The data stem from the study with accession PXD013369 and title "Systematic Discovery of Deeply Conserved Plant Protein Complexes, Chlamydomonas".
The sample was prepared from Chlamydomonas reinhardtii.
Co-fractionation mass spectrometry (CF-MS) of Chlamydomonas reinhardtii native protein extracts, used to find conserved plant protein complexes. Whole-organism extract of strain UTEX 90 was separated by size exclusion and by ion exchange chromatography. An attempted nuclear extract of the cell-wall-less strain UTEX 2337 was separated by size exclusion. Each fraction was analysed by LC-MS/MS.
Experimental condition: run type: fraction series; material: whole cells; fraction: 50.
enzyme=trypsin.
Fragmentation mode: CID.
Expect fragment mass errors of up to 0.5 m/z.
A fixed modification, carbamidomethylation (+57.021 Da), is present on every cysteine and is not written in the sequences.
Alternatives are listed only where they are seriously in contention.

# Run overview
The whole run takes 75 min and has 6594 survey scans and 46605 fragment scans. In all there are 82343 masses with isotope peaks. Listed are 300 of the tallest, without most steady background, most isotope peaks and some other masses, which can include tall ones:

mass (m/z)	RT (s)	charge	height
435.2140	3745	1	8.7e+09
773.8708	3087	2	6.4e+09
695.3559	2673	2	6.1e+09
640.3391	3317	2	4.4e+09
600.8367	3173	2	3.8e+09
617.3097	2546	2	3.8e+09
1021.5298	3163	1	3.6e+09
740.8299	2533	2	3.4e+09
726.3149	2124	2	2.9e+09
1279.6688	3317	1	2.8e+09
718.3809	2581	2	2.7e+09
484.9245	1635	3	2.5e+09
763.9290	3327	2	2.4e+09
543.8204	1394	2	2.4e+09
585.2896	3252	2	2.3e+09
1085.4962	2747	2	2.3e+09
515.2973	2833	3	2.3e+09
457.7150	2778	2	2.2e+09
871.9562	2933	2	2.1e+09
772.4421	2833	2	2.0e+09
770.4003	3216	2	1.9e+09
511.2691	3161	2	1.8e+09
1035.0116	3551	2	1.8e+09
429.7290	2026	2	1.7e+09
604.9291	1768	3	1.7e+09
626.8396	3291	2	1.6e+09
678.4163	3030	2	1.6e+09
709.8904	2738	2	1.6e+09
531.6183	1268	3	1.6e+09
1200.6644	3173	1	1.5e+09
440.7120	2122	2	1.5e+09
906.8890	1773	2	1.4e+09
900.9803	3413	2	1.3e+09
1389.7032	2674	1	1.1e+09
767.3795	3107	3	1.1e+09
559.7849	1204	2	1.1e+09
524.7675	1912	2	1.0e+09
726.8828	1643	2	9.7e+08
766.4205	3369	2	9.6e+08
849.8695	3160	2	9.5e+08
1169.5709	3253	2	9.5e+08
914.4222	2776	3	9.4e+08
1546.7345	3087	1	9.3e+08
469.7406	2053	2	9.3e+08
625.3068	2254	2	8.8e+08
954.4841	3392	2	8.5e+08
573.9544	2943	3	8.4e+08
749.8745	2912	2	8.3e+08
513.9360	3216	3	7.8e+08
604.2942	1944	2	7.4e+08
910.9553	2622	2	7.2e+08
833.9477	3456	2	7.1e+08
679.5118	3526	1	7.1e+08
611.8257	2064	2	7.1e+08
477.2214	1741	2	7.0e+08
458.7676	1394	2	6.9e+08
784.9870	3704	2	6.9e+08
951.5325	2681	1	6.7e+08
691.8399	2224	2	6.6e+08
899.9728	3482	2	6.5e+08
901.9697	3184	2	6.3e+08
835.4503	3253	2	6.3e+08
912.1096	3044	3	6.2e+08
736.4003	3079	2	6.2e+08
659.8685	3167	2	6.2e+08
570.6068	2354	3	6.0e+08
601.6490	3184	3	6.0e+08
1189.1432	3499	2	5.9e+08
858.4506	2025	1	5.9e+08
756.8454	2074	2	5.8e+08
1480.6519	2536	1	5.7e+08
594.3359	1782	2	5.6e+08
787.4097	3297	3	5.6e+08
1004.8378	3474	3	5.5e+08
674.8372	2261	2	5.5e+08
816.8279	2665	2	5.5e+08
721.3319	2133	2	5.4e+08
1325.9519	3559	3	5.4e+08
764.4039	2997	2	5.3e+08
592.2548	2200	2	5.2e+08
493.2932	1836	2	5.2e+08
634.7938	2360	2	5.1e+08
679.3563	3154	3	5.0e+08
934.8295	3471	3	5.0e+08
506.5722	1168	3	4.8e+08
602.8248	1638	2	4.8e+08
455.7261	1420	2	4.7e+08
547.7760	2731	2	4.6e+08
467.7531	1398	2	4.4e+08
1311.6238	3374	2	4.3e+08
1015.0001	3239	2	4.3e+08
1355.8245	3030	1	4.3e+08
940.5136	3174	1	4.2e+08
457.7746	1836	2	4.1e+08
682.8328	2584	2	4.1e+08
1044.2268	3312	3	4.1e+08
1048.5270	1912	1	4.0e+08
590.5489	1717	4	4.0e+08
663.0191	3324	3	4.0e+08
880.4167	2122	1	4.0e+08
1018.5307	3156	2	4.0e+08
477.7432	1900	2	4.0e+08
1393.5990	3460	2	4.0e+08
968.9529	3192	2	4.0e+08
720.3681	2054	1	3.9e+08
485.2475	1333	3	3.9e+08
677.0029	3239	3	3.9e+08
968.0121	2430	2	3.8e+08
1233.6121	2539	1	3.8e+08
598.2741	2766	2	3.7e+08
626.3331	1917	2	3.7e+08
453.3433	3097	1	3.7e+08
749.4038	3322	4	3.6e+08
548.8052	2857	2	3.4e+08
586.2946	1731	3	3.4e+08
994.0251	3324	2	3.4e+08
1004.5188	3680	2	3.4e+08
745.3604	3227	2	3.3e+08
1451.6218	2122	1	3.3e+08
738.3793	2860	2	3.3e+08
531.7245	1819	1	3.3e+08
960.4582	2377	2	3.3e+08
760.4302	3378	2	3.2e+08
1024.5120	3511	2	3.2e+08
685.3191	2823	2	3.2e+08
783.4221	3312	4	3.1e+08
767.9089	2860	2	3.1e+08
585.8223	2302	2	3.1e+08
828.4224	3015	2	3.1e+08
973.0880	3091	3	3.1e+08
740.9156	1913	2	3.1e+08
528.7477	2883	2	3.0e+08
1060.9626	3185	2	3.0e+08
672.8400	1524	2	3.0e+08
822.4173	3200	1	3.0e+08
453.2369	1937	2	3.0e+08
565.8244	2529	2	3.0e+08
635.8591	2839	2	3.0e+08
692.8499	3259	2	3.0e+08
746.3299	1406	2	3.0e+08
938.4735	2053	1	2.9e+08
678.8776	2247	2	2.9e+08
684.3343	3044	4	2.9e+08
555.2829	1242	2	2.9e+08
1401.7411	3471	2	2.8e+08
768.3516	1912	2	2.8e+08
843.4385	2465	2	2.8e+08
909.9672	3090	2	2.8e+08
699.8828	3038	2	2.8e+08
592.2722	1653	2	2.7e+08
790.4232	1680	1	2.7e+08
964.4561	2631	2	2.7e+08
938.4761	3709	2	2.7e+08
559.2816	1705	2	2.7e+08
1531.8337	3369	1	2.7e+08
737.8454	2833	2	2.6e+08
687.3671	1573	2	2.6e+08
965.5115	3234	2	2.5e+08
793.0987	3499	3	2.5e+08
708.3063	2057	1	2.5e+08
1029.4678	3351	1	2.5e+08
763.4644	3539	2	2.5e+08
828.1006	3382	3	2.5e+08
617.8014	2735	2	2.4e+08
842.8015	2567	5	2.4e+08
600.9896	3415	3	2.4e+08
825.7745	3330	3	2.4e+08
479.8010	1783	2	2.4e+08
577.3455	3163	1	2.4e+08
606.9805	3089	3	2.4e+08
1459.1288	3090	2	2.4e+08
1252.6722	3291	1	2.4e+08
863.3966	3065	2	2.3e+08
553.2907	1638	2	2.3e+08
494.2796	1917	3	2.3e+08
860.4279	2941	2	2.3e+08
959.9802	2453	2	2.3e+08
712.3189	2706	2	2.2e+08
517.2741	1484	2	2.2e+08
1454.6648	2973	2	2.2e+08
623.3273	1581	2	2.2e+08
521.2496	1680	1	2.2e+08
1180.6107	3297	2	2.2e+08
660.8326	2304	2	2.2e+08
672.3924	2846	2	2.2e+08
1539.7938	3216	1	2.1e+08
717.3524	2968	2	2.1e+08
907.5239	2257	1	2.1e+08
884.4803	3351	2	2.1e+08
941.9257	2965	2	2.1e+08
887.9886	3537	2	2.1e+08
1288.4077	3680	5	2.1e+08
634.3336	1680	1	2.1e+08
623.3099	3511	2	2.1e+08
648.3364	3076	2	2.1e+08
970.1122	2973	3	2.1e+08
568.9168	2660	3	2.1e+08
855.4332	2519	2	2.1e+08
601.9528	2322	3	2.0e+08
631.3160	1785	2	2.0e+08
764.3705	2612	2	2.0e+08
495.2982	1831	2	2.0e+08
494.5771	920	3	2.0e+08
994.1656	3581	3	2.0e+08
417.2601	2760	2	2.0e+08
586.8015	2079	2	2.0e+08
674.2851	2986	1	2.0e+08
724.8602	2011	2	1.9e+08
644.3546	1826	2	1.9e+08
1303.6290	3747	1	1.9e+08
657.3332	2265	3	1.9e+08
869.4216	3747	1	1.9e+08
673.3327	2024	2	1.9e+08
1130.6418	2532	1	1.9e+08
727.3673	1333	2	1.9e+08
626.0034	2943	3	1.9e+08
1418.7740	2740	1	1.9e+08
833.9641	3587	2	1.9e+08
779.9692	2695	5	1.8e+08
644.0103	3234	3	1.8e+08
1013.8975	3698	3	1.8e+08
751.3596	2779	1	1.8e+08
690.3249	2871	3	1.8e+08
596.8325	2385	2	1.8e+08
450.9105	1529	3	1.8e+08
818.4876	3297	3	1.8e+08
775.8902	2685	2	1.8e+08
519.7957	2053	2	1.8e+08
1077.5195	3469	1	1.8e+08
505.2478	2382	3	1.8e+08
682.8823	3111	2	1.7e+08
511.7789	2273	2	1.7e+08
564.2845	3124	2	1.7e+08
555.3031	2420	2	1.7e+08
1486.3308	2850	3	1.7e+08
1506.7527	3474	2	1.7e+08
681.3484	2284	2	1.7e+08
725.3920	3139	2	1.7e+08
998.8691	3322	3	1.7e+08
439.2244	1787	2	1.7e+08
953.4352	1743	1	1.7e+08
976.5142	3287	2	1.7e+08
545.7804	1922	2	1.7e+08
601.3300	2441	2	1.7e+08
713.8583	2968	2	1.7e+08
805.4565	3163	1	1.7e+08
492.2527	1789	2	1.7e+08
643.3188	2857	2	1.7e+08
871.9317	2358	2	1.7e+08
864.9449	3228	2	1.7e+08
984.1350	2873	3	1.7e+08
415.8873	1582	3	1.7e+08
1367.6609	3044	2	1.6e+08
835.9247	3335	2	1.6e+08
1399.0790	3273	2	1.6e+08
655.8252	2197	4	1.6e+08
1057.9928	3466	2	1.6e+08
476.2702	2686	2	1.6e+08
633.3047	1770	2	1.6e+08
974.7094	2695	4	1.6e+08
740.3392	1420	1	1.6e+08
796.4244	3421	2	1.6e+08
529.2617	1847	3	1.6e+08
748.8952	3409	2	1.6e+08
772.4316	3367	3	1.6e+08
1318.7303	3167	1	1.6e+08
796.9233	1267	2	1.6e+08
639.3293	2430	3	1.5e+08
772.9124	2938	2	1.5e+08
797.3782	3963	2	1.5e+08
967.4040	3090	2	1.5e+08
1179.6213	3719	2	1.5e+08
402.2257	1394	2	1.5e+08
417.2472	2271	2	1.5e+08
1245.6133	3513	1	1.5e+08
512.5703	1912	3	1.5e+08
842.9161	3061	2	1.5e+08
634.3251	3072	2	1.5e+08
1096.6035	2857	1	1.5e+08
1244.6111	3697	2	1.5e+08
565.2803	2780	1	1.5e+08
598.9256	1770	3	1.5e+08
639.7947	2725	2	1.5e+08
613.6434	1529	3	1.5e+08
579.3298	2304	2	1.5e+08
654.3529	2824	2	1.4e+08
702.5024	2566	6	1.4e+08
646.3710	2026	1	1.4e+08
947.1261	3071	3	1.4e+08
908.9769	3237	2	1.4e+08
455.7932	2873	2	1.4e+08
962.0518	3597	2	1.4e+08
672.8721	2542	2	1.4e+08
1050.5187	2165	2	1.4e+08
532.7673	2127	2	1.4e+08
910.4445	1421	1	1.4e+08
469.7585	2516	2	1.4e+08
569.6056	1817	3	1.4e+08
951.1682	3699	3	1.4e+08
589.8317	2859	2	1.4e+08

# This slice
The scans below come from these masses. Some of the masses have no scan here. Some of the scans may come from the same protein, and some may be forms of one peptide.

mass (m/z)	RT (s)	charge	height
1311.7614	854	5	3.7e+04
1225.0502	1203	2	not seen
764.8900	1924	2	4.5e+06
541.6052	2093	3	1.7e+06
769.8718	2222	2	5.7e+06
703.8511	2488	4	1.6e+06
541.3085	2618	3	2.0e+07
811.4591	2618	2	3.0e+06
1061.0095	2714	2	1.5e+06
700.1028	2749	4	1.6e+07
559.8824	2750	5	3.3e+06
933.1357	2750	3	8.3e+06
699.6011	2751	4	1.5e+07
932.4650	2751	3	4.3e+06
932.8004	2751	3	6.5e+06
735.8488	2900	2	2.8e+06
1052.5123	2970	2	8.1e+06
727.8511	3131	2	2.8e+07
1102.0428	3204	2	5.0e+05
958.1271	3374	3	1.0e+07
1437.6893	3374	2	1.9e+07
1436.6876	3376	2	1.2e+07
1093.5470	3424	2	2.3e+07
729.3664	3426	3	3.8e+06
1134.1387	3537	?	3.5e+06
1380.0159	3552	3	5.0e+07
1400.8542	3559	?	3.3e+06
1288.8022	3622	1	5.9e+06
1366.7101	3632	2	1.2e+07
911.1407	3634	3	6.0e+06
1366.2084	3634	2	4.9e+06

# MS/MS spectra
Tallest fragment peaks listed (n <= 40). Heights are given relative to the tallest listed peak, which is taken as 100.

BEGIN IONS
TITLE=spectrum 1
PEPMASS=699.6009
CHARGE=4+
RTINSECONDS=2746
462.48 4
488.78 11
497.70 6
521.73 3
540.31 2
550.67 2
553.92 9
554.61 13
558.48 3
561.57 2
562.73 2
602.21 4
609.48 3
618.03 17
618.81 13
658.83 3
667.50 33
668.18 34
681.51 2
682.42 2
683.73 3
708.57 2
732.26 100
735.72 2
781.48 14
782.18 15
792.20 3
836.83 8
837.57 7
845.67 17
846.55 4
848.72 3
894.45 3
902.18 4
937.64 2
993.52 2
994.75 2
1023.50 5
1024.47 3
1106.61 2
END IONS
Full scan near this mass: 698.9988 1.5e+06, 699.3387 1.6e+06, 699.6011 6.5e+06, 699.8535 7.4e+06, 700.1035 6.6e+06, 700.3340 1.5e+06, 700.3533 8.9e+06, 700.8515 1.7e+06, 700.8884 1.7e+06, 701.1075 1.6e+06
Call: KPAHEMLDALQVPYEDEGHYVVVR [0.90]
Source protein: Thiamine thiazole synthase, chloroplastic (THI1, A8J9T5)
Fragment matches:
- b10²⁺, 553.92
- b11²⁺, 618.03
- b12²⁺, 667.50
- y12²⁺, 732.26
- y13²⁺, 781.48
- y14²⁺, 845.67
- y15²⁺, 902.18
- y16²⁺, 937.64
- b9, 993.52
- b10, 1106.61

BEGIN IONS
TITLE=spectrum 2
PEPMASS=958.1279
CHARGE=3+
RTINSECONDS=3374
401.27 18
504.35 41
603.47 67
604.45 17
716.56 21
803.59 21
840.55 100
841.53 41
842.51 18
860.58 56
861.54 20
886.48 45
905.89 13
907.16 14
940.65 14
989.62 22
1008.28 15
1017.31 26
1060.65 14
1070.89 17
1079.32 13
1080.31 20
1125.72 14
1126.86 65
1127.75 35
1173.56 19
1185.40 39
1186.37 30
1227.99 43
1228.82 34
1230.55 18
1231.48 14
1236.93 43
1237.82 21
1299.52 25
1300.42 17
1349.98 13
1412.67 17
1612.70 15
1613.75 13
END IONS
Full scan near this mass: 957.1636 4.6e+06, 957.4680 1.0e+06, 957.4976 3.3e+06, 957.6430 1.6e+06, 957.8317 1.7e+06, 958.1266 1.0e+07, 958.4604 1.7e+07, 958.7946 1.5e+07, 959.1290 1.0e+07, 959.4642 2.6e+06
Call: LGMVPGGEVPGMGALDMEAAEGSIVNNTR [0.90]
Source protein: Thiamine thiazole synthase, chloroplastic (THI1, A8J9T5)
Fragment matches:
- b4, 401.27
- y4, 504.35
- y5, 603.47
- y5 M+1, 604.45
- y6, 716.56
- y7, 803.59
- b9, 840.55
- b9 M+1, 841.53
- y8, 860.58
- y8 M+1, 861.54
- b19²⁺, 907.16
- y9, 989.62
- y20-H2O²⁺, 1008.28
- y20²⁺, 1017.31
- y10, 1060.65
- b23²⁺, 1079.32
- b12, 1125.72
- b24-H2O²⁺, 1126.86
- b25²⁺, 1185.40
- y25²⁺, 1236.93
- b27²⁺, 1299.52
- b28²⁺, 1349.98

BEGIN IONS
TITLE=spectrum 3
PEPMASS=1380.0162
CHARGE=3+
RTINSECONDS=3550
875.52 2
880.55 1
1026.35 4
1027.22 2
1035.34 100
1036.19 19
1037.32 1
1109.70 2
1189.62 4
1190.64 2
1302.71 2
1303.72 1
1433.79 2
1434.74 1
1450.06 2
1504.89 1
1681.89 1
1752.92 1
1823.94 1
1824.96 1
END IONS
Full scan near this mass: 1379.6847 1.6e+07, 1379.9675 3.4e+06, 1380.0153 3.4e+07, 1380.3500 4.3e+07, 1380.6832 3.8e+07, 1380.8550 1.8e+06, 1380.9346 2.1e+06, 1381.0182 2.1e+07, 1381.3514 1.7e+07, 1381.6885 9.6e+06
Call: not identified

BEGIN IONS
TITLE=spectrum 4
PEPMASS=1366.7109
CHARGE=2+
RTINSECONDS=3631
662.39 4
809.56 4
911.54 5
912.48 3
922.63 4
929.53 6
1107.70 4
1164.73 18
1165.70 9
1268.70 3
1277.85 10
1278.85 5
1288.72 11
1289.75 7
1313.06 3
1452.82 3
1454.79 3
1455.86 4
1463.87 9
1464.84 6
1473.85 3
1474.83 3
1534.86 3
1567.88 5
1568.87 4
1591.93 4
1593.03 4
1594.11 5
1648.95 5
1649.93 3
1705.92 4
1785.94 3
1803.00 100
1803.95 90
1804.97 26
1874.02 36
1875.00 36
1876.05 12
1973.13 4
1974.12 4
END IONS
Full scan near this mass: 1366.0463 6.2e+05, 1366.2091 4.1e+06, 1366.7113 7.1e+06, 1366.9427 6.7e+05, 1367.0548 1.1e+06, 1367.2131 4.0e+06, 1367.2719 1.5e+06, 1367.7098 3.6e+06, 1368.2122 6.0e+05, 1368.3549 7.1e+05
Call: VALMEQSVAPGGGAWLGGQLFSAMVVR at M+1 [0.99]
Source protein: Thiamine thiazole synthase, chloroplastic (THI1, A8J9T5)
Fragment matches:
- y6, 662.39
- y7, 809.56
- b9-H2O, 911.54
- y8, 922.63
- b9, 929.53
- y10, 1107.70
- y11, 1164.73
- y11 M+1, 1165.70
- b14, 1268.70
- y12, 1277.85
- y12 M+1, 1278.85
- b15, 1454.79
- y13, 1463.87
- y13 M+1, 1464.84
- y14, 1534.86
- b16, 1567.88
- b16 M+1, 1568.87
- y15, 1591.93
- y15 M+1, 1593.03
- y16, 1648.95
- y16 M+1, 1649.93
- y17, 1705.92
- y18-NH3, 1785.94
- y18, 1803.00
- y18 M+1, 1803.95
- y19, 1874.02
- y19 M+1, 1875.00
- y20, 1973.13
- y20 M+1, 1974.12

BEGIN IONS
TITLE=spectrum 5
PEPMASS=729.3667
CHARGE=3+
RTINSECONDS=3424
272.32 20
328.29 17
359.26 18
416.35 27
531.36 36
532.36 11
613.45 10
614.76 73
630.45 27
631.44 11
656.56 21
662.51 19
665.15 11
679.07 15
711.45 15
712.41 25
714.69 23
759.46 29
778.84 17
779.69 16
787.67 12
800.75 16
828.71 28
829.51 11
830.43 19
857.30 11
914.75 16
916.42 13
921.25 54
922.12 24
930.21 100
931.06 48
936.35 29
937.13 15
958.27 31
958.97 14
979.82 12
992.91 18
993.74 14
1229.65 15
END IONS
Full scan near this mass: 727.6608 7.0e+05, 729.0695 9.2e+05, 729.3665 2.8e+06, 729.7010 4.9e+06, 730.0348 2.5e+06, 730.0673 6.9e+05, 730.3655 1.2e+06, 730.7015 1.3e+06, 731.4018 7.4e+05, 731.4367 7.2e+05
Call: EVVPGMVLTGMELAEVDGSPR [0.99]
Source protein: Thiamine thiazole synthase, chloroplastic (THI1, A8J9T5)
Fragment matches:
- y2, 272.32
- b3, 328.29
- y3, 359.26
- y4, 416.35
- y5, 531.36
- y5 M+1, 532.36
- b6 or b12-H2O²⁺, 613.45
- y6, 630.45
- y6 M+1, 631.44
- b13²⁺, 679.07
- b7, 712.41
- b14²⁺, 714.69
- y7, 759.46
- y15²⁺, 787.67
- b16²⁺, 828.71
- y8, 830.43
- b18²⁺, 914.75
- y18-H2O²⁺, 921.25
- y18²⁺, 930.21
- b19²⁺, 958.27
- y19²⁺, 979.82

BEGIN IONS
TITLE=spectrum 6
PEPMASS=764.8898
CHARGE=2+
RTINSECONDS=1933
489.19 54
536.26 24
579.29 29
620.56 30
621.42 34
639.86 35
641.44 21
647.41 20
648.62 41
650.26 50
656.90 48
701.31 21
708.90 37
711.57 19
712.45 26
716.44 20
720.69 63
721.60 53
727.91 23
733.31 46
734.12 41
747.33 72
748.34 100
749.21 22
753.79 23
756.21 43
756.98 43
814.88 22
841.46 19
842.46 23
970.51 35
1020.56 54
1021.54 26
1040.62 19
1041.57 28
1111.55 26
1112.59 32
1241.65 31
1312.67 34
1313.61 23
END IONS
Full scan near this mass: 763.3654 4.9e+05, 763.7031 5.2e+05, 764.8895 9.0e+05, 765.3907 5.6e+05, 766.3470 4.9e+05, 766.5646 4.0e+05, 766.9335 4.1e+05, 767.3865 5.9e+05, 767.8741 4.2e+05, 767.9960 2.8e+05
Call: RALSAAAAEGAAAEAQA [0.90]
Source protein: Thiamine thiazole synthase, chloroplastic (THI1, A8J9T5)
Fragment matches:
- y5, 489.19
- b7, 641.44
- b8, 712.45
- p-H2O²⁺, 756.21
- b9, 841.46
- b12, 1040.62
- b13, 1111.55

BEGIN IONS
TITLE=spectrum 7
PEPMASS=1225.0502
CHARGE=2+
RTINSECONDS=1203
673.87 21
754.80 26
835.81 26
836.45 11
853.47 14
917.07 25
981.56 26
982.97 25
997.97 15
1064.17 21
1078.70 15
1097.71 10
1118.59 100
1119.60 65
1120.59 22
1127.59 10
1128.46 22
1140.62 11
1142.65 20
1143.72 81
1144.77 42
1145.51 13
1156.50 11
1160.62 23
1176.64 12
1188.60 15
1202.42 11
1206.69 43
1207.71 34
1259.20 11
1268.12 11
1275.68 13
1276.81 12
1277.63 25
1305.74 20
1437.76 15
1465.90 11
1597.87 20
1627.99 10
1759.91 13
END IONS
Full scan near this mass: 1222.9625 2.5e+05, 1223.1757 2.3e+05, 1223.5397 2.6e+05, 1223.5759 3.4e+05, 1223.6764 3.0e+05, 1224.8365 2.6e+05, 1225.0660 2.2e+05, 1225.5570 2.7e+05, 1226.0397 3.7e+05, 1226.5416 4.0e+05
Call: no peptide assigned

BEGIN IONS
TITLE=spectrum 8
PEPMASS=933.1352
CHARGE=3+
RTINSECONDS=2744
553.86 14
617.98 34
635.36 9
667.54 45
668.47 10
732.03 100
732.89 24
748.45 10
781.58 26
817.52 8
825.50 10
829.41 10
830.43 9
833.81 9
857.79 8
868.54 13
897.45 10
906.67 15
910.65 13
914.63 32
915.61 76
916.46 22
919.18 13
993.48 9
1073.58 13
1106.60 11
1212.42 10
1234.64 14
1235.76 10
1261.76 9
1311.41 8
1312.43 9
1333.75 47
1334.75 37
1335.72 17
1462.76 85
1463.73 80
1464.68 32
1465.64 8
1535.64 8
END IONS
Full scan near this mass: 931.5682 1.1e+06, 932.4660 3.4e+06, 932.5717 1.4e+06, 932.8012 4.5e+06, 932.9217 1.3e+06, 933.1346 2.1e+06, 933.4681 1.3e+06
Call: KPAHEMLDALQVPYEDEGHYVVVR at M+2 [0.90]
Source protein: Thiamine thiazole synthase, chloroplastic (THI1, A8J9T5)
Fragment matches:
- b10²⁺, 553.86
- b11²⁺, 617.98
- y5, 635.36
- b12²⁺, 667.54
- y12²⁺, 732.03
- y13²⁺, 781.58
- y7, 829.41
- y21³⁺, 833.81
- y22³⁺, 857.79
- b16-H2O²⁺, 910.65
- b9, 993.48
- y9, 1073.58
- b10, 1106.60
- b21²⁺, 1212.42
- b11, 1234.64
- b11 M+1, 1235.76
- b22²⁺, 1261.76
- b23²⁺, 1311.41
- b12, 1333.75
- b12 M+1, 1334.75
- y12, 1462.76
- y12 M+1, 1463.73

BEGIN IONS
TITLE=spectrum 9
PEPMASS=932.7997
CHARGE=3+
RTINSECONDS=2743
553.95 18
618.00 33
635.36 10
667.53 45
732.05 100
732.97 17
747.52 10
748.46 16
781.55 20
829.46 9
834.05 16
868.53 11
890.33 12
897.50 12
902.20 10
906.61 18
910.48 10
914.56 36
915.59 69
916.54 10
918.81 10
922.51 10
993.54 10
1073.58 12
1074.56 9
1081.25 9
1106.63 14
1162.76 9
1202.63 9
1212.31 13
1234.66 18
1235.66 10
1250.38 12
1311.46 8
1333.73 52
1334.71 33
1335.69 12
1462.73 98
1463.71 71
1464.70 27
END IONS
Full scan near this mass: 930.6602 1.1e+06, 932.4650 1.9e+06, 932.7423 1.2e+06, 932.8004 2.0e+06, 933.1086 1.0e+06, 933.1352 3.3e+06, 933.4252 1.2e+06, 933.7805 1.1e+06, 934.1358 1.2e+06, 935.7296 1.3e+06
Call: KPAHEMLDALQVPYEDEGHYVVVR at M+1 [0.99]
Source protein: Thiamine thiazole synthase, chloroplastic (THI1, A8J9T5)
Fragment matches:
- b10²⁺, 553.95
- b11²⁺, 618.00
- y5, 635.36
- b12²⁺, 667.53
- y12²⁺, 732.05
- y13²⁺, 781.55
- y7, 829.46
- y21³⁺, 834.05
- y15²⁺, 902.20
- b16-H2O²⁺, 910.48
- b8, 922.51
- b9, 993.54
- y9, 1073.58
- y9 M+1, 1074.56
- b19²⁺, 1081.25
- b10, 1106.63
- b20²⁺, 1162.76
- y10, 1202.63
- b21²⁺, 1212.31
- b11, 1234.66
- b11 M+1, 1235.66
- y21²⁺, 1250.38
- b23²⁺, 1311.46
- b12, 1333.73
- b12 M+1, 1334.71
- y12, 1462.73
- y12 M+1, 1463.71

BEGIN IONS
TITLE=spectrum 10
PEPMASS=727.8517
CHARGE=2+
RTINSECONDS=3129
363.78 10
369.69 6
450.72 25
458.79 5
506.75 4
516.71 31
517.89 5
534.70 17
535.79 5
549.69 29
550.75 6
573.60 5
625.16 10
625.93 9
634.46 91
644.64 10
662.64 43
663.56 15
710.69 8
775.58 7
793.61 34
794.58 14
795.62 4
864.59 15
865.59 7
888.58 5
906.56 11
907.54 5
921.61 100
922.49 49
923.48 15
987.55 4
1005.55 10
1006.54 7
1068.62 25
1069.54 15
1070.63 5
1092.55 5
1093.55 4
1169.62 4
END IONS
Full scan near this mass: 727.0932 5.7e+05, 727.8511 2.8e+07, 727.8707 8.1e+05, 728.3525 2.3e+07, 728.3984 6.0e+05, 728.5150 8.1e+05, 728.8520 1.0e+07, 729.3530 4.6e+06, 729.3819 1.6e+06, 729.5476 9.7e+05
Call: MGPTFGAMIVSGMR [0.99]
Source protein: Thiamine thiazole synthase, chloroplastic (THI1, A8J9T5)
Fragment matches:
- b5 or y10²⁺, 534.70
- y5, 549.69
- y5 M+1, 550.75
- b6-H2O, 573.60
- y12-H2O²⁺, 625.16
- y6-H2O or b7-H2O, 644.64
- y6, 662.64
- y6 M+1, 663.56
- y7, 793.61
- y7 M+1, 794.58
- y8, 864.59
- y8 M+1, 865.59
- b9-H2O, 888.58
- b9, 906.56
- b9 M+1, 907.54
- y9, 921.61
- y9 M+1, 922.49
- b10-H2O, 987.55
- b10, 1005.55
- b10 M+1, 1006.54
- y10, 1068.62
- y10 M+1, 1069.54
- b11, 1092.55
- b11 M+1, 1093.55
- y11, 1169.62

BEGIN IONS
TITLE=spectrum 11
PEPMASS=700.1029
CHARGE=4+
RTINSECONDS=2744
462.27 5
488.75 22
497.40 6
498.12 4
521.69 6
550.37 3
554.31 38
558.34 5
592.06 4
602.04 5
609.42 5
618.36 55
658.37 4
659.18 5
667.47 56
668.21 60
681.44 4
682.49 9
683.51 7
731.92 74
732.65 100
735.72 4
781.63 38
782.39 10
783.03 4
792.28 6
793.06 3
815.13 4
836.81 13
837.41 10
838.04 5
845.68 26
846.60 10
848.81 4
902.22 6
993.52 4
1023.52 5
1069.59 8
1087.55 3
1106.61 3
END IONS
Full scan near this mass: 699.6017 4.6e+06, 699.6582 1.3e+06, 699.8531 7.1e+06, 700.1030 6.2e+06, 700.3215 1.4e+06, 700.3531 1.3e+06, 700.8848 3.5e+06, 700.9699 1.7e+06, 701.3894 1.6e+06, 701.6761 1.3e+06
Call: KPAHEMLDALQVPYEDEGHYVVVR at M+2 [0.90]
Source protein: Thiamine thiazole synthase, chloroplastic (THI1, A8J9T5)
Fragment matches:
- b9²⁺, 497.40
- b12²⁺, 667.47
- y12²⁺, 731.92
- y13²⁺, 781.63
- y14-H2O²⁺ or y14-NH3²⁺, 836.81
- y14²⁺, 845.68
- y15²⁺, 902.22
- b9, 993.52
- b10, 1106.61

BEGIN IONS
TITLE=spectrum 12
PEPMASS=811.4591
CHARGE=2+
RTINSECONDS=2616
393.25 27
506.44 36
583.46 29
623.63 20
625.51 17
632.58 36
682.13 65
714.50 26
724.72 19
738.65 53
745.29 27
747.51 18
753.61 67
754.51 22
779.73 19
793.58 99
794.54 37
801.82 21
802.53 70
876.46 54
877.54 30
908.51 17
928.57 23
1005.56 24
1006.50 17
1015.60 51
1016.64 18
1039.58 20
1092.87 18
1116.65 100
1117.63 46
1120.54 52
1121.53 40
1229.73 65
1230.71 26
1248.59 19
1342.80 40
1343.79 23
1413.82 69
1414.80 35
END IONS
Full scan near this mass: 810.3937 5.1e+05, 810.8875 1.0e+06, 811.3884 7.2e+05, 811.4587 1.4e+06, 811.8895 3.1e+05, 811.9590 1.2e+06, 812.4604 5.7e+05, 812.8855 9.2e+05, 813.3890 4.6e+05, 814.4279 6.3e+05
Call: HAALLTSTLMSHVLK [0.99]
Source protein: Thiamine thiazole synthase, chloroplastic (THI1, A8J9T5)
Fragment matches:
- b4, 393.25
- b5, 506.44
- y5, 583.46
- b12²⁺, 632.58
- b13²⁺, 682.13
- y6, 714.50
- b14²⁺, 738.65
- p-H2O²⁺, 802.53
- b9, 908.51
- y8, 928.57
- y9, 1015.60
- y9 M+1, 1016.64
- b10, 1039.58
- y10, 1116.65
- y10 M+1, 1117.63
- y11, 1229.73
- y11 M+1, 1230.71
- y12, 1342.80
- y12 M+1, 1343.79
- y13, 1413.82
- y13 M+1, 1414.80

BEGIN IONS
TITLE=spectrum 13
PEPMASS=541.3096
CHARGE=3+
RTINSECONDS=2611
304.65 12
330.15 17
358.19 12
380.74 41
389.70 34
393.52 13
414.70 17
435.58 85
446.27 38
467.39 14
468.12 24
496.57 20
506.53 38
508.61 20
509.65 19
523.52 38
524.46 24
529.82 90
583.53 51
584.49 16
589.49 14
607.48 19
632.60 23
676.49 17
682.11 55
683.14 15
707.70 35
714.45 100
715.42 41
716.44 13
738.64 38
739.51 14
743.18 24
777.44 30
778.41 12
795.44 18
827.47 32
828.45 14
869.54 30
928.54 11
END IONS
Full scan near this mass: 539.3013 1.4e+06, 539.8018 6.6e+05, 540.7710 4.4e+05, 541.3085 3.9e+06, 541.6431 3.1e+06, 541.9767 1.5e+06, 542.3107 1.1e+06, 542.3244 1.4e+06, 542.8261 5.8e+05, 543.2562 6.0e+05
Same neutral mass as scan 12, in a different charge state and at about the same time. Recurring here: that scan's b4, b5, b12²⁺, b13²⁺, b14²⁺, y5, y6 and y8.
Call: HAALLTSTLMSHVLK [0.99]
Source protein: Thiamine thiazole synthase, chloroplastic (THI1, A8J9T5)
Fragment matches:
- b4, 393.52
- y7²⁺, 414.70
- y4, 496.57
- b5, 506.53
- y9²⁺, 508.61
- y5, 583.53
- y5 M+1, 584.49
- b6-H2O, 589.49
- b6, 607.48
- b12²⁺, 632.60
- b7-H2O, 676.49
- b13²⁺, 682.11
- y13²⁺, 707.70
- y6, 714.45
- y6 M+1, 715.42
- b14²⁺, 738.64
- y14²⁺, 743.18
- b8, 795.44
- y7, 827.47
- y7 M+1, 828.45
- y8, 928.54

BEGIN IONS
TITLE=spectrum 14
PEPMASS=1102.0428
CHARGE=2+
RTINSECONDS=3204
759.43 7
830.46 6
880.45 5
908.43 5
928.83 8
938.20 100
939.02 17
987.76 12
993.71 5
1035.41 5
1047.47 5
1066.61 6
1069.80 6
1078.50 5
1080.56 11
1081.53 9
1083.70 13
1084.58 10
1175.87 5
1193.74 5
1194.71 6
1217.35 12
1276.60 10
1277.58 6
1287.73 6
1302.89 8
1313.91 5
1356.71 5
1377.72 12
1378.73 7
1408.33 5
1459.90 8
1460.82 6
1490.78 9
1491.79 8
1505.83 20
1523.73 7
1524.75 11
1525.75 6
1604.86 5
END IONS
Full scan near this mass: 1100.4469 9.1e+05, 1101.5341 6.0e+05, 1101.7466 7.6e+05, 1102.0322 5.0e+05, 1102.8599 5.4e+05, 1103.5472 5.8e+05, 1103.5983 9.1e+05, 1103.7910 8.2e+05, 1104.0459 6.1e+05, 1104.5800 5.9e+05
Call: EVVPGMVLTGM(+15.99)ELAEVDGSPR at M+1 [0.90]
Source protein: Thiamine thiazole synthase, chloroplastic (THI1, A8J9T5)
Fragment matches:
- y7, 759.43
- y8, 830.46
- b9-H2O, 908.43
- y18²⁺, 938.20
- y19²⁺, 987.76
- y12, 1276.60
- y12 M+1, 1277.58
- y13, 1377.72
- y13 M+1, 1378.73
- y14, 1490.78
- y14 M+1, 1491.79

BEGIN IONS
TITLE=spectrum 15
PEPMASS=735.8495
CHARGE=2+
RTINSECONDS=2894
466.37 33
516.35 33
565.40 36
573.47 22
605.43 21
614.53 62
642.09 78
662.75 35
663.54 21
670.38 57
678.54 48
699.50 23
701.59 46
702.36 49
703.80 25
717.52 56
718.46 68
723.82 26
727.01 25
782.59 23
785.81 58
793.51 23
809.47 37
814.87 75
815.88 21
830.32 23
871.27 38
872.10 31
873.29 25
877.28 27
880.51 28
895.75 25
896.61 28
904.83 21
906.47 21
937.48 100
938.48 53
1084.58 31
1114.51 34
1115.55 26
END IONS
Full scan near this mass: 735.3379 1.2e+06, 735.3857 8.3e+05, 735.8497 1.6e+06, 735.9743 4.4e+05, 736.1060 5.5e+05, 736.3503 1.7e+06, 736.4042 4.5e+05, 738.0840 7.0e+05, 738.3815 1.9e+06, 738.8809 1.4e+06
Against scan 10, this peptide measures about 16.00 Da heavier. Recurring here: that scan's b9. Moved by the same mass: that scan's y5 to 565.40, y6 to 678.54, y7 to 809.47, y8 to 880.51, y9 to 937.48.
Call: MGPTFGAMIVSGM(+15.99)R [0.99]
Source protein: Thiamine thiazole synthase, chloroplastic (THI1, A8J9T5)
Fragment matches:
- y4, 466.37
- b5-H2O, 516.35
- y5, 565.40
- b6-H2O, 573.47
- y12²⁺, 642.09
- y13²⁺, 670.38
- y6, 678.54
- p-H2O²⁺, 727.01
- b8, 793.51
- y7, 809.47
- y8, 880.51
- b9, 906.47
- y9, 937.48
- y9 M+1, 938.48
- y10, 1084.58

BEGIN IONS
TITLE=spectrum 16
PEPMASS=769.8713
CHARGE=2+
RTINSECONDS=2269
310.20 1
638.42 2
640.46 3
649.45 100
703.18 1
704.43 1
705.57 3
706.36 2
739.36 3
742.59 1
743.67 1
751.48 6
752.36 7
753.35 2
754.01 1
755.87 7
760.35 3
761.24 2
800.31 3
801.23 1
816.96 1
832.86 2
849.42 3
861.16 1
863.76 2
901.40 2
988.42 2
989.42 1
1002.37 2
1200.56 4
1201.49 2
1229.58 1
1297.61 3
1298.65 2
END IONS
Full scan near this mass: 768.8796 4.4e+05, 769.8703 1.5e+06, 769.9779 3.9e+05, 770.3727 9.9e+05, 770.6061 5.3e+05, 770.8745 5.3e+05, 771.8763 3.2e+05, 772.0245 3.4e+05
Call: AGLPPTTTPYDDYK [0.99]
Source protein: Thiamine thiazole synthase, chloroplastic (THI1, A8J9T5)
Fragment matches:
- y2, 310.20
- y11-H2O²⁺, 640.46
- y11²⁺, 649.45
- b8, 739.36
- y6, 800.31
- y6 M+1, 801.23
- y10, 1200.56
- y10 M+1, 1201.49
- b12, 1229.58
- y11, 1297.61
- y11 M+1, 1298.65

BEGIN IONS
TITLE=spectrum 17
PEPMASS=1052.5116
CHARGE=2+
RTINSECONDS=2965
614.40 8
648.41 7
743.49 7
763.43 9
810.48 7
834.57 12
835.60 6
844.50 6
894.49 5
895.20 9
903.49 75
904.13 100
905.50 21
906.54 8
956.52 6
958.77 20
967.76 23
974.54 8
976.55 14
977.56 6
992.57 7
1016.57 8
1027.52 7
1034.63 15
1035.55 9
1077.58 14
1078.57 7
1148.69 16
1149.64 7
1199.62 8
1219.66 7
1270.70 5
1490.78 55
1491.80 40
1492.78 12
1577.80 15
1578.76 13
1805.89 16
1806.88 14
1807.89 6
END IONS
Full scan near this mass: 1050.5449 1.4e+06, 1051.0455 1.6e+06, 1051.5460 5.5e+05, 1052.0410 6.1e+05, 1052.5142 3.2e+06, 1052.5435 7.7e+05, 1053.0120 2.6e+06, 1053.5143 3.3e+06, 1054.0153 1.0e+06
Call: VAQPMSPSSAATAAADASMLAR [0.99]
Source protein: Thiamine thiazole synthase, chloroplastic (THI1, A8J9T5)
Fragment matches:
- b6, 614.40
- y6, 648.41
- y7, 763.43
- y8, 834.57
- y8 M+1, 835.60
- y19-H2O²⁺, 894.49
- y19²⁺, 903.49
- y9, 905.50
- y9 M+1, 906.54
- b10, 956.52
- y20²⁺, 967.76
- y10, 976.55
- y10 M+1, 977.56
- b11, 1027.52
- y11, 1077.58
- y11 M+1, 1078.57
- y12, 1148.69
- y12 M+1, 1149.64
- b13, 1199.62
- y13, 1219.66
- b14, 1270.70
- y16, 1490.78
- y16 M+1, 1491.80
- y17, 1577.80
- y17 M+1, 1578.76
- y19, 1805.89
- y19 M+1, 1806.88

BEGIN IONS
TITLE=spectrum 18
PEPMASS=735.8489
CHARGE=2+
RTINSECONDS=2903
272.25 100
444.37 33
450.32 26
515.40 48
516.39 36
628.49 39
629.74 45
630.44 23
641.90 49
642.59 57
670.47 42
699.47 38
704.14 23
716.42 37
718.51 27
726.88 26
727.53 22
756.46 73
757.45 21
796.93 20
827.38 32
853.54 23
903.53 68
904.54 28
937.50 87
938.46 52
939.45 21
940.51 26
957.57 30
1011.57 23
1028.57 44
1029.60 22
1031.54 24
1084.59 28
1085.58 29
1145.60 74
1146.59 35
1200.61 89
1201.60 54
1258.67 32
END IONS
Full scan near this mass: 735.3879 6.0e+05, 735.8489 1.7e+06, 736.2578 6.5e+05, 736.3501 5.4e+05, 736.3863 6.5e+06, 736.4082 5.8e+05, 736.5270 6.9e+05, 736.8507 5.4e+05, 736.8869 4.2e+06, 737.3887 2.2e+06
Same precursor as scan 15 and at about the same time. A modification may sit on another residue here, which would move the fragments between the two sites. Recurring here: that scan's y9, y10, y12²⁺ and y13²⁺.
Call: MGPTFGAM(+15.99)IVSGMR [0.90]
Source protein: Thiamine thiazole synthase, chloroplastic (THI1, A8J9T5)
Fragment matches:
- y4, 450.32
- y12²⁺, 641.90
- y13²⁺, 670.47
- p-H2O²⁺, 726.88
- y9, 937.50
- y9 M+1, 938.46
- y10, 1084.59

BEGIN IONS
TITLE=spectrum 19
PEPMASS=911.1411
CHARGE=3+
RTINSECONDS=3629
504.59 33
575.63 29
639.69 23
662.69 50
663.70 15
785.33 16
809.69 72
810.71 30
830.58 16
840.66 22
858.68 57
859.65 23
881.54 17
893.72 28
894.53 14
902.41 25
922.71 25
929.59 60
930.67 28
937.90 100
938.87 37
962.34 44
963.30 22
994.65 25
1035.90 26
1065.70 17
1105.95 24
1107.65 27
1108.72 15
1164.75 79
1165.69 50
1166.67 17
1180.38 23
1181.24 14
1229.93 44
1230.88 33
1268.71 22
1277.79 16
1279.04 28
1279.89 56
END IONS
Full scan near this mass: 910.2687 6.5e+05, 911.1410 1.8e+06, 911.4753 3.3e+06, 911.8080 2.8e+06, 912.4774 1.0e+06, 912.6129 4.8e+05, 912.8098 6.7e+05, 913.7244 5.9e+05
Call: VALMEQSVAPGGGAWLGGQLFSAMVVR [0.90]
Source protein: Thiamine thiazole synthase, chloroplastic (THI1, A8J9T5)
Fragment matches:
- y4, 504.59
- y5, 575.63
- y12²⁺, 639.69
- y6, 662.69
- y6 M+1, 663.70
- y7, 809.69
- y7 M+1, 810.71
- a8, 830.58
- b8-H2O, 840.66
- b8, 858.68
- b8 M+1, 859.65
- y18²⁺, 902.41
- y8, 922.71
- b9, 929.59
- b9 M+1, 930.67
- y19²⁺, 937.90
- b20²⁺, 962.34
- b21²⁺, 1035.90
- b11-H2O, 1065.70
- b23-H2O²⁺, 1105.95
- y10, 1107.65
- y10 M+1, 1108.72
- y11, 1164.75
- y11 M+1, 1165.69
- b24²⁺, 1180.38
- b25²⁺, 1229.93
- b14, 1268.71
- y12, 1277.79

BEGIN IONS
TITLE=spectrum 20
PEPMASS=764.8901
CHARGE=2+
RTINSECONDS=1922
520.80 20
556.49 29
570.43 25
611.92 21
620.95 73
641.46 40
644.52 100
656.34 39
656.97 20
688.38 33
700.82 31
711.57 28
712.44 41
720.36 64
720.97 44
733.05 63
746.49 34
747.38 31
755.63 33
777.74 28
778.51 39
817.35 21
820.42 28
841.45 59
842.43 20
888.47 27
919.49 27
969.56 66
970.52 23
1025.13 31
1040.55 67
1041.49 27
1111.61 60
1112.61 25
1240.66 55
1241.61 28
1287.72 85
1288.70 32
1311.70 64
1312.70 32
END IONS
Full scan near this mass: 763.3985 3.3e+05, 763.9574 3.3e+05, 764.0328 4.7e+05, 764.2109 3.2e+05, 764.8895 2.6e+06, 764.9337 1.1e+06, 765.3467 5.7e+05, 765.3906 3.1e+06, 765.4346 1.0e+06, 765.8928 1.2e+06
Same precursor as scan 6 and at about the same time. Recurring here: that scan's b7, b8, b9, b12 and b13.
Call: RALSAAAAEGAAAEAQA [0.99]
Source protein: Thiamine thiazole synthase, chloroplastic (THI1, A8J9T5)
Fragment matches:
- b12²⁺, 520.80
- b13²⁺, 556.49
- b6, 570.43
- b14²⁺, 620.95
- b7, 641.46
- b15²⁺, 656.34
- y8, 688.38
- b8, 712.44
- b16²⁺, 720.36
- p-H2O²⁺, 755.63
- y9, 817.35
- b9, 841.45
- b9 M+1, 842.43
- y10, 888.47
- b11, 969.56
- b11 M+1, 970.52
- b12, 1040.55
- b12 M+1, 1041.49
- b13, 1111.61
- b13 M+1, 1112.61
- b14, 1240.66
- b14 M+1, 1241.61
- b15, 1311.70
- b15 M+1, 1312.70

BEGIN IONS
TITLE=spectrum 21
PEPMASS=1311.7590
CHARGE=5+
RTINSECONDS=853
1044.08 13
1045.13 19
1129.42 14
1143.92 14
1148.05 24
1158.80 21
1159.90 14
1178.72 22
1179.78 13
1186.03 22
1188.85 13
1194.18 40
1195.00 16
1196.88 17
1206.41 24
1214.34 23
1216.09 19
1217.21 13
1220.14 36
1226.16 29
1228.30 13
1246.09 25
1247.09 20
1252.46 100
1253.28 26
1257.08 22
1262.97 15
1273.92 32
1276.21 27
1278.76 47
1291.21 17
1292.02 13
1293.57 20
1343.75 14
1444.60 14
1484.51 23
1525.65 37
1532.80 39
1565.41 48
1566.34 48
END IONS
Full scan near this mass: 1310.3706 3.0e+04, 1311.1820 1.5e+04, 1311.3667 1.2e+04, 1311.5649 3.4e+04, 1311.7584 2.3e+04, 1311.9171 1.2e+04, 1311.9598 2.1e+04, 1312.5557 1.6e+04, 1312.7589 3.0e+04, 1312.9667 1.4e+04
Call: unknown

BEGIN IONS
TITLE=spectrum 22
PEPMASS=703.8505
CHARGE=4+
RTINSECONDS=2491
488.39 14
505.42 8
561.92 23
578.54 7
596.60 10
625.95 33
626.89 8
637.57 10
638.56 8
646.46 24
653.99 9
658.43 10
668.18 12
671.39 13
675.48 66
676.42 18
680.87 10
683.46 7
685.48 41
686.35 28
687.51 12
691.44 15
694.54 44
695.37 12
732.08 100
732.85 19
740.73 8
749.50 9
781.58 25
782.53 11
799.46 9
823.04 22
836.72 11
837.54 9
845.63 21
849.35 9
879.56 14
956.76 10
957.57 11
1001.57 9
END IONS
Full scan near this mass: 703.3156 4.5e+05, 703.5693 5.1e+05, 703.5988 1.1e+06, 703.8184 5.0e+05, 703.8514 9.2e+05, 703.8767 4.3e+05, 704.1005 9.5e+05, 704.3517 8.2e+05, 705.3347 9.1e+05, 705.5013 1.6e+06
Call: KPAHEM(+15.99)LDALQVPYEDEGHYVVVR at M+1 [0.90]
Source protein: Thiamine thiazole synthase, chloroplastic (THI1, A8J9T5)
Fragment matches:
- y12³⁺, 488.39
- b9²⁺, 505.42
- b10²⁺, 561.92
- b11²⁺, 625.95
- b12²⁺, 675.48
- y11²⁺, 683.46
- y12²⁺, 732.08
- y13²⁺, 781.58
- y14²⁺, 845.63

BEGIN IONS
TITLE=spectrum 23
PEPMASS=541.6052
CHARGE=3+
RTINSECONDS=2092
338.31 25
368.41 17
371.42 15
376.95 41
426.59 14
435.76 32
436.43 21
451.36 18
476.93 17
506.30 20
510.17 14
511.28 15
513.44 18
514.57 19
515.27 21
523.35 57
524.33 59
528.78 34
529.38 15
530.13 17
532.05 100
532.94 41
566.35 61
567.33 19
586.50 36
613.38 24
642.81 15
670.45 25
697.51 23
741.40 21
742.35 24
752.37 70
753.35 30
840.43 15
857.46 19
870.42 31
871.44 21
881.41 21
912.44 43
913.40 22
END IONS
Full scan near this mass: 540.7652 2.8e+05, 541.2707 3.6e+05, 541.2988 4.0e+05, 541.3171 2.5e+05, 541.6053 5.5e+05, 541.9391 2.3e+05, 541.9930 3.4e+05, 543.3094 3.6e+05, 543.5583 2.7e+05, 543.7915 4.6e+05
Call: KPGSTGAAAEWDIYR at M+1 [0.90]
Fragment matches:
- y2, 338.31
- b9²⁺, 371.42
- y5²⁺, 376.95
- b10²⁺, 435.76
- y3, 451.36
- y7²⁺, 476.93
- b6-NH3, 511.28
- b11²⁺, 528.78
- y4, 566.35
- y4 M+1, 567.33
- b12²⁺, 586.50
- b13²⁺, 642.81
- y12²⁺ or b8, 670.45
- b9, 741.40
- y5, 752.37
- y5 M+1, 753.35
- b10, 870.42
- b10 M+1, 871.44
- y6, 881.41

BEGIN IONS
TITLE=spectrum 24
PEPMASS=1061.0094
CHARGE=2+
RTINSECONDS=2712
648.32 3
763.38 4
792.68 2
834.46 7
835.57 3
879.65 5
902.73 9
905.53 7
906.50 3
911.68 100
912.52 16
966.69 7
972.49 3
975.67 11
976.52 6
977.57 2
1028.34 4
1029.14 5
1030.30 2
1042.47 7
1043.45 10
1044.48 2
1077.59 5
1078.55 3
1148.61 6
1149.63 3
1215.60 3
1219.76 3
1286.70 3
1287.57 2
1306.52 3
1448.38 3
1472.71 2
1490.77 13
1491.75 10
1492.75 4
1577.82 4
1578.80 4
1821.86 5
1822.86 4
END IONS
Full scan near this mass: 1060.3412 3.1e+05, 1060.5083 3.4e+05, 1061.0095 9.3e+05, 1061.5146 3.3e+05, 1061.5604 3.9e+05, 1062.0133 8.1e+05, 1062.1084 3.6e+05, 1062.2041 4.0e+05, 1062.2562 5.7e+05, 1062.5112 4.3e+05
Call: VAQPM(+15.99)SPSSAATAAADASMLAR at M+1 [0.99]
Source protein: Thiamine thiazole synthase, chloroplastic (THI1, A8J9T5)
Fragment matches:
- y6, 648.32
- y7, 763.38
- y8, 834.46
- y8 M+1, 835.57
- y19-H2O²⁺, 902.73
- y9, 905.53
- y9 M+1, 906.50
- y19²⁺, 911.68
- b10, 972.49
- y20²⁺, 975.67
- y10, 976.52
- y10 M+1, 977.57
- b11, 1043.45
- b11 M+1, 1044.48
- y11, 1077.59
- y11 M+1, 1078.55
- y12, 1148.61
- y12 M+1, 1149.63
- b13, 1215.60
- y13, 1219.76
- b14, 1286.70
- b14 M+1, 1287.57
- y16, 1490.77
- y16 M+1, 1491.75
- y17, 1577.82
- y17 M+1, 1578.80
- y19, 1821.86
- y19 M+1, 1822.86

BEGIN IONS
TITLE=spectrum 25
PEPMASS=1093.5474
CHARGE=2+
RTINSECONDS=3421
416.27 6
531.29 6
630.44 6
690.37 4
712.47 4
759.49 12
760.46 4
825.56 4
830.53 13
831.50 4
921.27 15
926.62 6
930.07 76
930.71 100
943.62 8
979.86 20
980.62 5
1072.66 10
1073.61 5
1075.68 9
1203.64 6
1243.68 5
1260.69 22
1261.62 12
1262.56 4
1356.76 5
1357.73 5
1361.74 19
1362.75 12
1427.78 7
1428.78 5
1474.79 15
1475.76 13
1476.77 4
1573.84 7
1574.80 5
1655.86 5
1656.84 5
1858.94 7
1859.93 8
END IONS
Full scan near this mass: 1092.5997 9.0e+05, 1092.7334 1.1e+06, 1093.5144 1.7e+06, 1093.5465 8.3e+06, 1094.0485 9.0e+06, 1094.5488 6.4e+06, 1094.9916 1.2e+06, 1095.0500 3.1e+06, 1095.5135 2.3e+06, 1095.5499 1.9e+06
Same neutral mass as scan 5, at another charge and at about the same time. Shared peaks include scan 5's b7, y4, y5, y6, y7, y8, y18²⁺ and y19²⁺.
Call: EVVPGMVLTGMELAEVDGSPR [0.99]
Source protein: Thiamine thiazole synthase, chloroplastic (THI1, A8J9T5)
Fragment matches:
- y4, 416.27
- y5, 531.29
- y6, 630.44
- b7, 712.47
- y7, 759.49
- y7 M+1, 760.46
- b8, 825.56
- y8, 830.53
- y8 M+1, 831.50
- y18-H2O²⁺, 921.27
- b9, 926.62
- y18²⁺, 930.07
- y9, 943.62
- y19²⁺, 979.86
- y10, 1072.66
- y10 M+1, 1073.61
- y11, 1203.64
- y12, 1260.69
- y12 M+1, 1261.62
- b13, 1356.76
- b13 M+1, 1357.73
- y13, 1361.74
- y13 M+1, 1362.75
- b14, 1427.78
- b14 M+1, 1428.78
- y14, 1474.79
- y14 M+1, 1475.76
- y15, 1573.84
- y15 M+1, 1574.80
- b16, 1655.86
- b16 M+1, 1656.84
- y18, 1858.94
- y18 M+1, 1859.93

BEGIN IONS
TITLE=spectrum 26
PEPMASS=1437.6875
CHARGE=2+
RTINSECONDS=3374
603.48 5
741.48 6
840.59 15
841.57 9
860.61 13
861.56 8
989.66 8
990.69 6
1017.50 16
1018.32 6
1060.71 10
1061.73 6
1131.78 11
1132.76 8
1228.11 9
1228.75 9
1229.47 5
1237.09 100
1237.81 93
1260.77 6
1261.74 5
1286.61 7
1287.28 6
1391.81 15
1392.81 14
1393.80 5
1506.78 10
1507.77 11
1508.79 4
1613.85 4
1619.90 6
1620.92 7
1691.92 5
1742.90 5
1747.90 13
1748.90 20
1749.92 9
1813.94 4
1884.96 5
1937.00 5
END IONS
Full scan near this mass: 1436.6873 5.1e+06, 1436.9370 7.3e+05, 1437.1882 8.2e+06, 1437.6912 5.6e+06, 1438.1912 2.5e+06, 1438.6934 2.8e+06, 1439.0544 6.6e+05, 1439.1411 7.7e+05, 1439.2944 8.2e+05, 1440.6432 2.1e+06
Call: LGMVPGGEVPGMGALDMEAAEGSIVN(+0.98)NTR at M+1 [0.45] or LGMVPGGEVPGMGALDMEAAEGSIVNN(+0.98)TR at M+1 [0.40] or something else [0.15]
Source protein: Thiamine thiazole synthase, chloroplastic (THI1, A8J9T5)
Fragment matches for the leading candidate:
- b8, 741.48
- b9, 840.59
- b9 M+1, 841.57
- y8, 861.56
- y20²⁺, 1017.50
- y22²⁺, 1131.78
- y25-H2O²⁺, 1228.11
- y25²⁺, 1237.09
- y12, 1261.74
- y26²⁺, 1286.61
- y13, 1392.81
- y13 M+1, 1393.80
- y14, 1507.77
- y14 M+1, 1508.79
- y15, 1620.92
- y16, 1691.92
- y17, 1748.90
- y17 M+1, 1749.92
- y19, 1937.00

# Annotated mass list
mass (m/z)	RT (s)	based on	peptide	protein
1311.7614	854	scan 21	unknown	-
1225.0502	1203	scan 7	unknown	-
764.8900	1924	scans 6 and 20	RALSAAAAEGAAAEAQA	THI1
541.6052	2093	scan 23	KPGSTGAAAEWDIYR at M+1	-
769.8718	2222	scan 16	AGLPPTTTPYDDYK	THI1
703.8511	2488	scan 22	KPAHEM(+15.99)LDALQVPYEDEGHYVVVR at M+1	THI1
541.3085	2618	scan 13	HAALLTSTLMSHVLK	THI1
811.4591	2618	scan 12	HAALLTSTLMSHVLK	THI1
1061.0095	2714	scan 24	VAQPM(+15.99)SPSSAATAAADASMLAR at M+1	THI1
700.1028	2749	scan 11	KPAHEMLDALQVPYEDEGHYVVVR at M+2	THI1
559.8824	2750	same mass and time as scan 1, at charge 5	KPAHEMLDALQVPYEDEGHYVVVR	THI1
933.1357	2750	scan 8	KPAHEMLDALQVPYEDEGHYVVVR at M+2	THI1
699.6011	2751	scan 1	KPAHEMLDALQVPYEDEGHYVVVR	THI1
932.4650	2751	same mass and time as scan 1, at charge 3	KPAHEMLDALQVPYEDEGHYVVVR	THI1
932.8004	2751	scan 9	KPAHEMLDALQVPYEDEGHYVVVR at M+1	THI1
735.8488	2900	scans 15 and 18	MGPTFGAMIVSGM(+15.99)R	THI1
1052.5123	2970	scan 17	VAQPMSPSSAATAAADASMLAR	THI1
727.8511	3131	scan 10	MGPTFGAMIVSGMR	THI1
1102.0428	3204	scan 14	EVVPGMVLTGM(+15.99)ELAEVDGSPR at M+1	THI1
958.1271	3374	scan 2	LGMVPGGEVPGMGALDMEAAEGSIVNNTR	THI1
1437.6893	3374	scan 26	LGMVPGGEVPGMGALDMEAAEGSIVN(+0.98)NTR at M+1 (uncertain)	THI1
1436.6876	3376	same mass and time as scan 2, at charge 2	LGMVPGGEVPGMGALDMEAAEGSIVNNTR	THI1
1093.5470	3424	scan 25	EVVPGMVLTGMELAEVDGSPR	THI1
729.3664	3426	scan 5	EVVPGMVLTGMELAEVDGSPR	THI1
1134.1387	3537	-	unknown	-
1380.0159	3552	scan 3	unknown	-
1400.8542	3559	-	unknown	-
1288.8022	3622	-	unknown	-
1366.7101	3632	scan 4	VALMEQSVAPGGGAWLGGQLFSAMVVR at M+1	THI1
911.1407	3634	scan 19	VALMEQSVAPGGGAWLGGQLFSAMVVR	THI1
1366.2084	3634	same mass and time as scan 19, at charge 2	VALMEQSVAPGGGAWLGGQLFSAMVVR	THI1

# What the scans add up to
- Scans 1, 2, 4, 5, 6, 8, 9, 10, 11, 12, 13, 14, 15, 16, 17, 18, 19, 20, 22, 24, 25 and 26: 9 peptides of Thiamine thiazole synthase, chloroplastic (THI1, A8J9T5). These scans cover residues 30-65, 119-184, 265-328 and 341-357 of its 357 residues.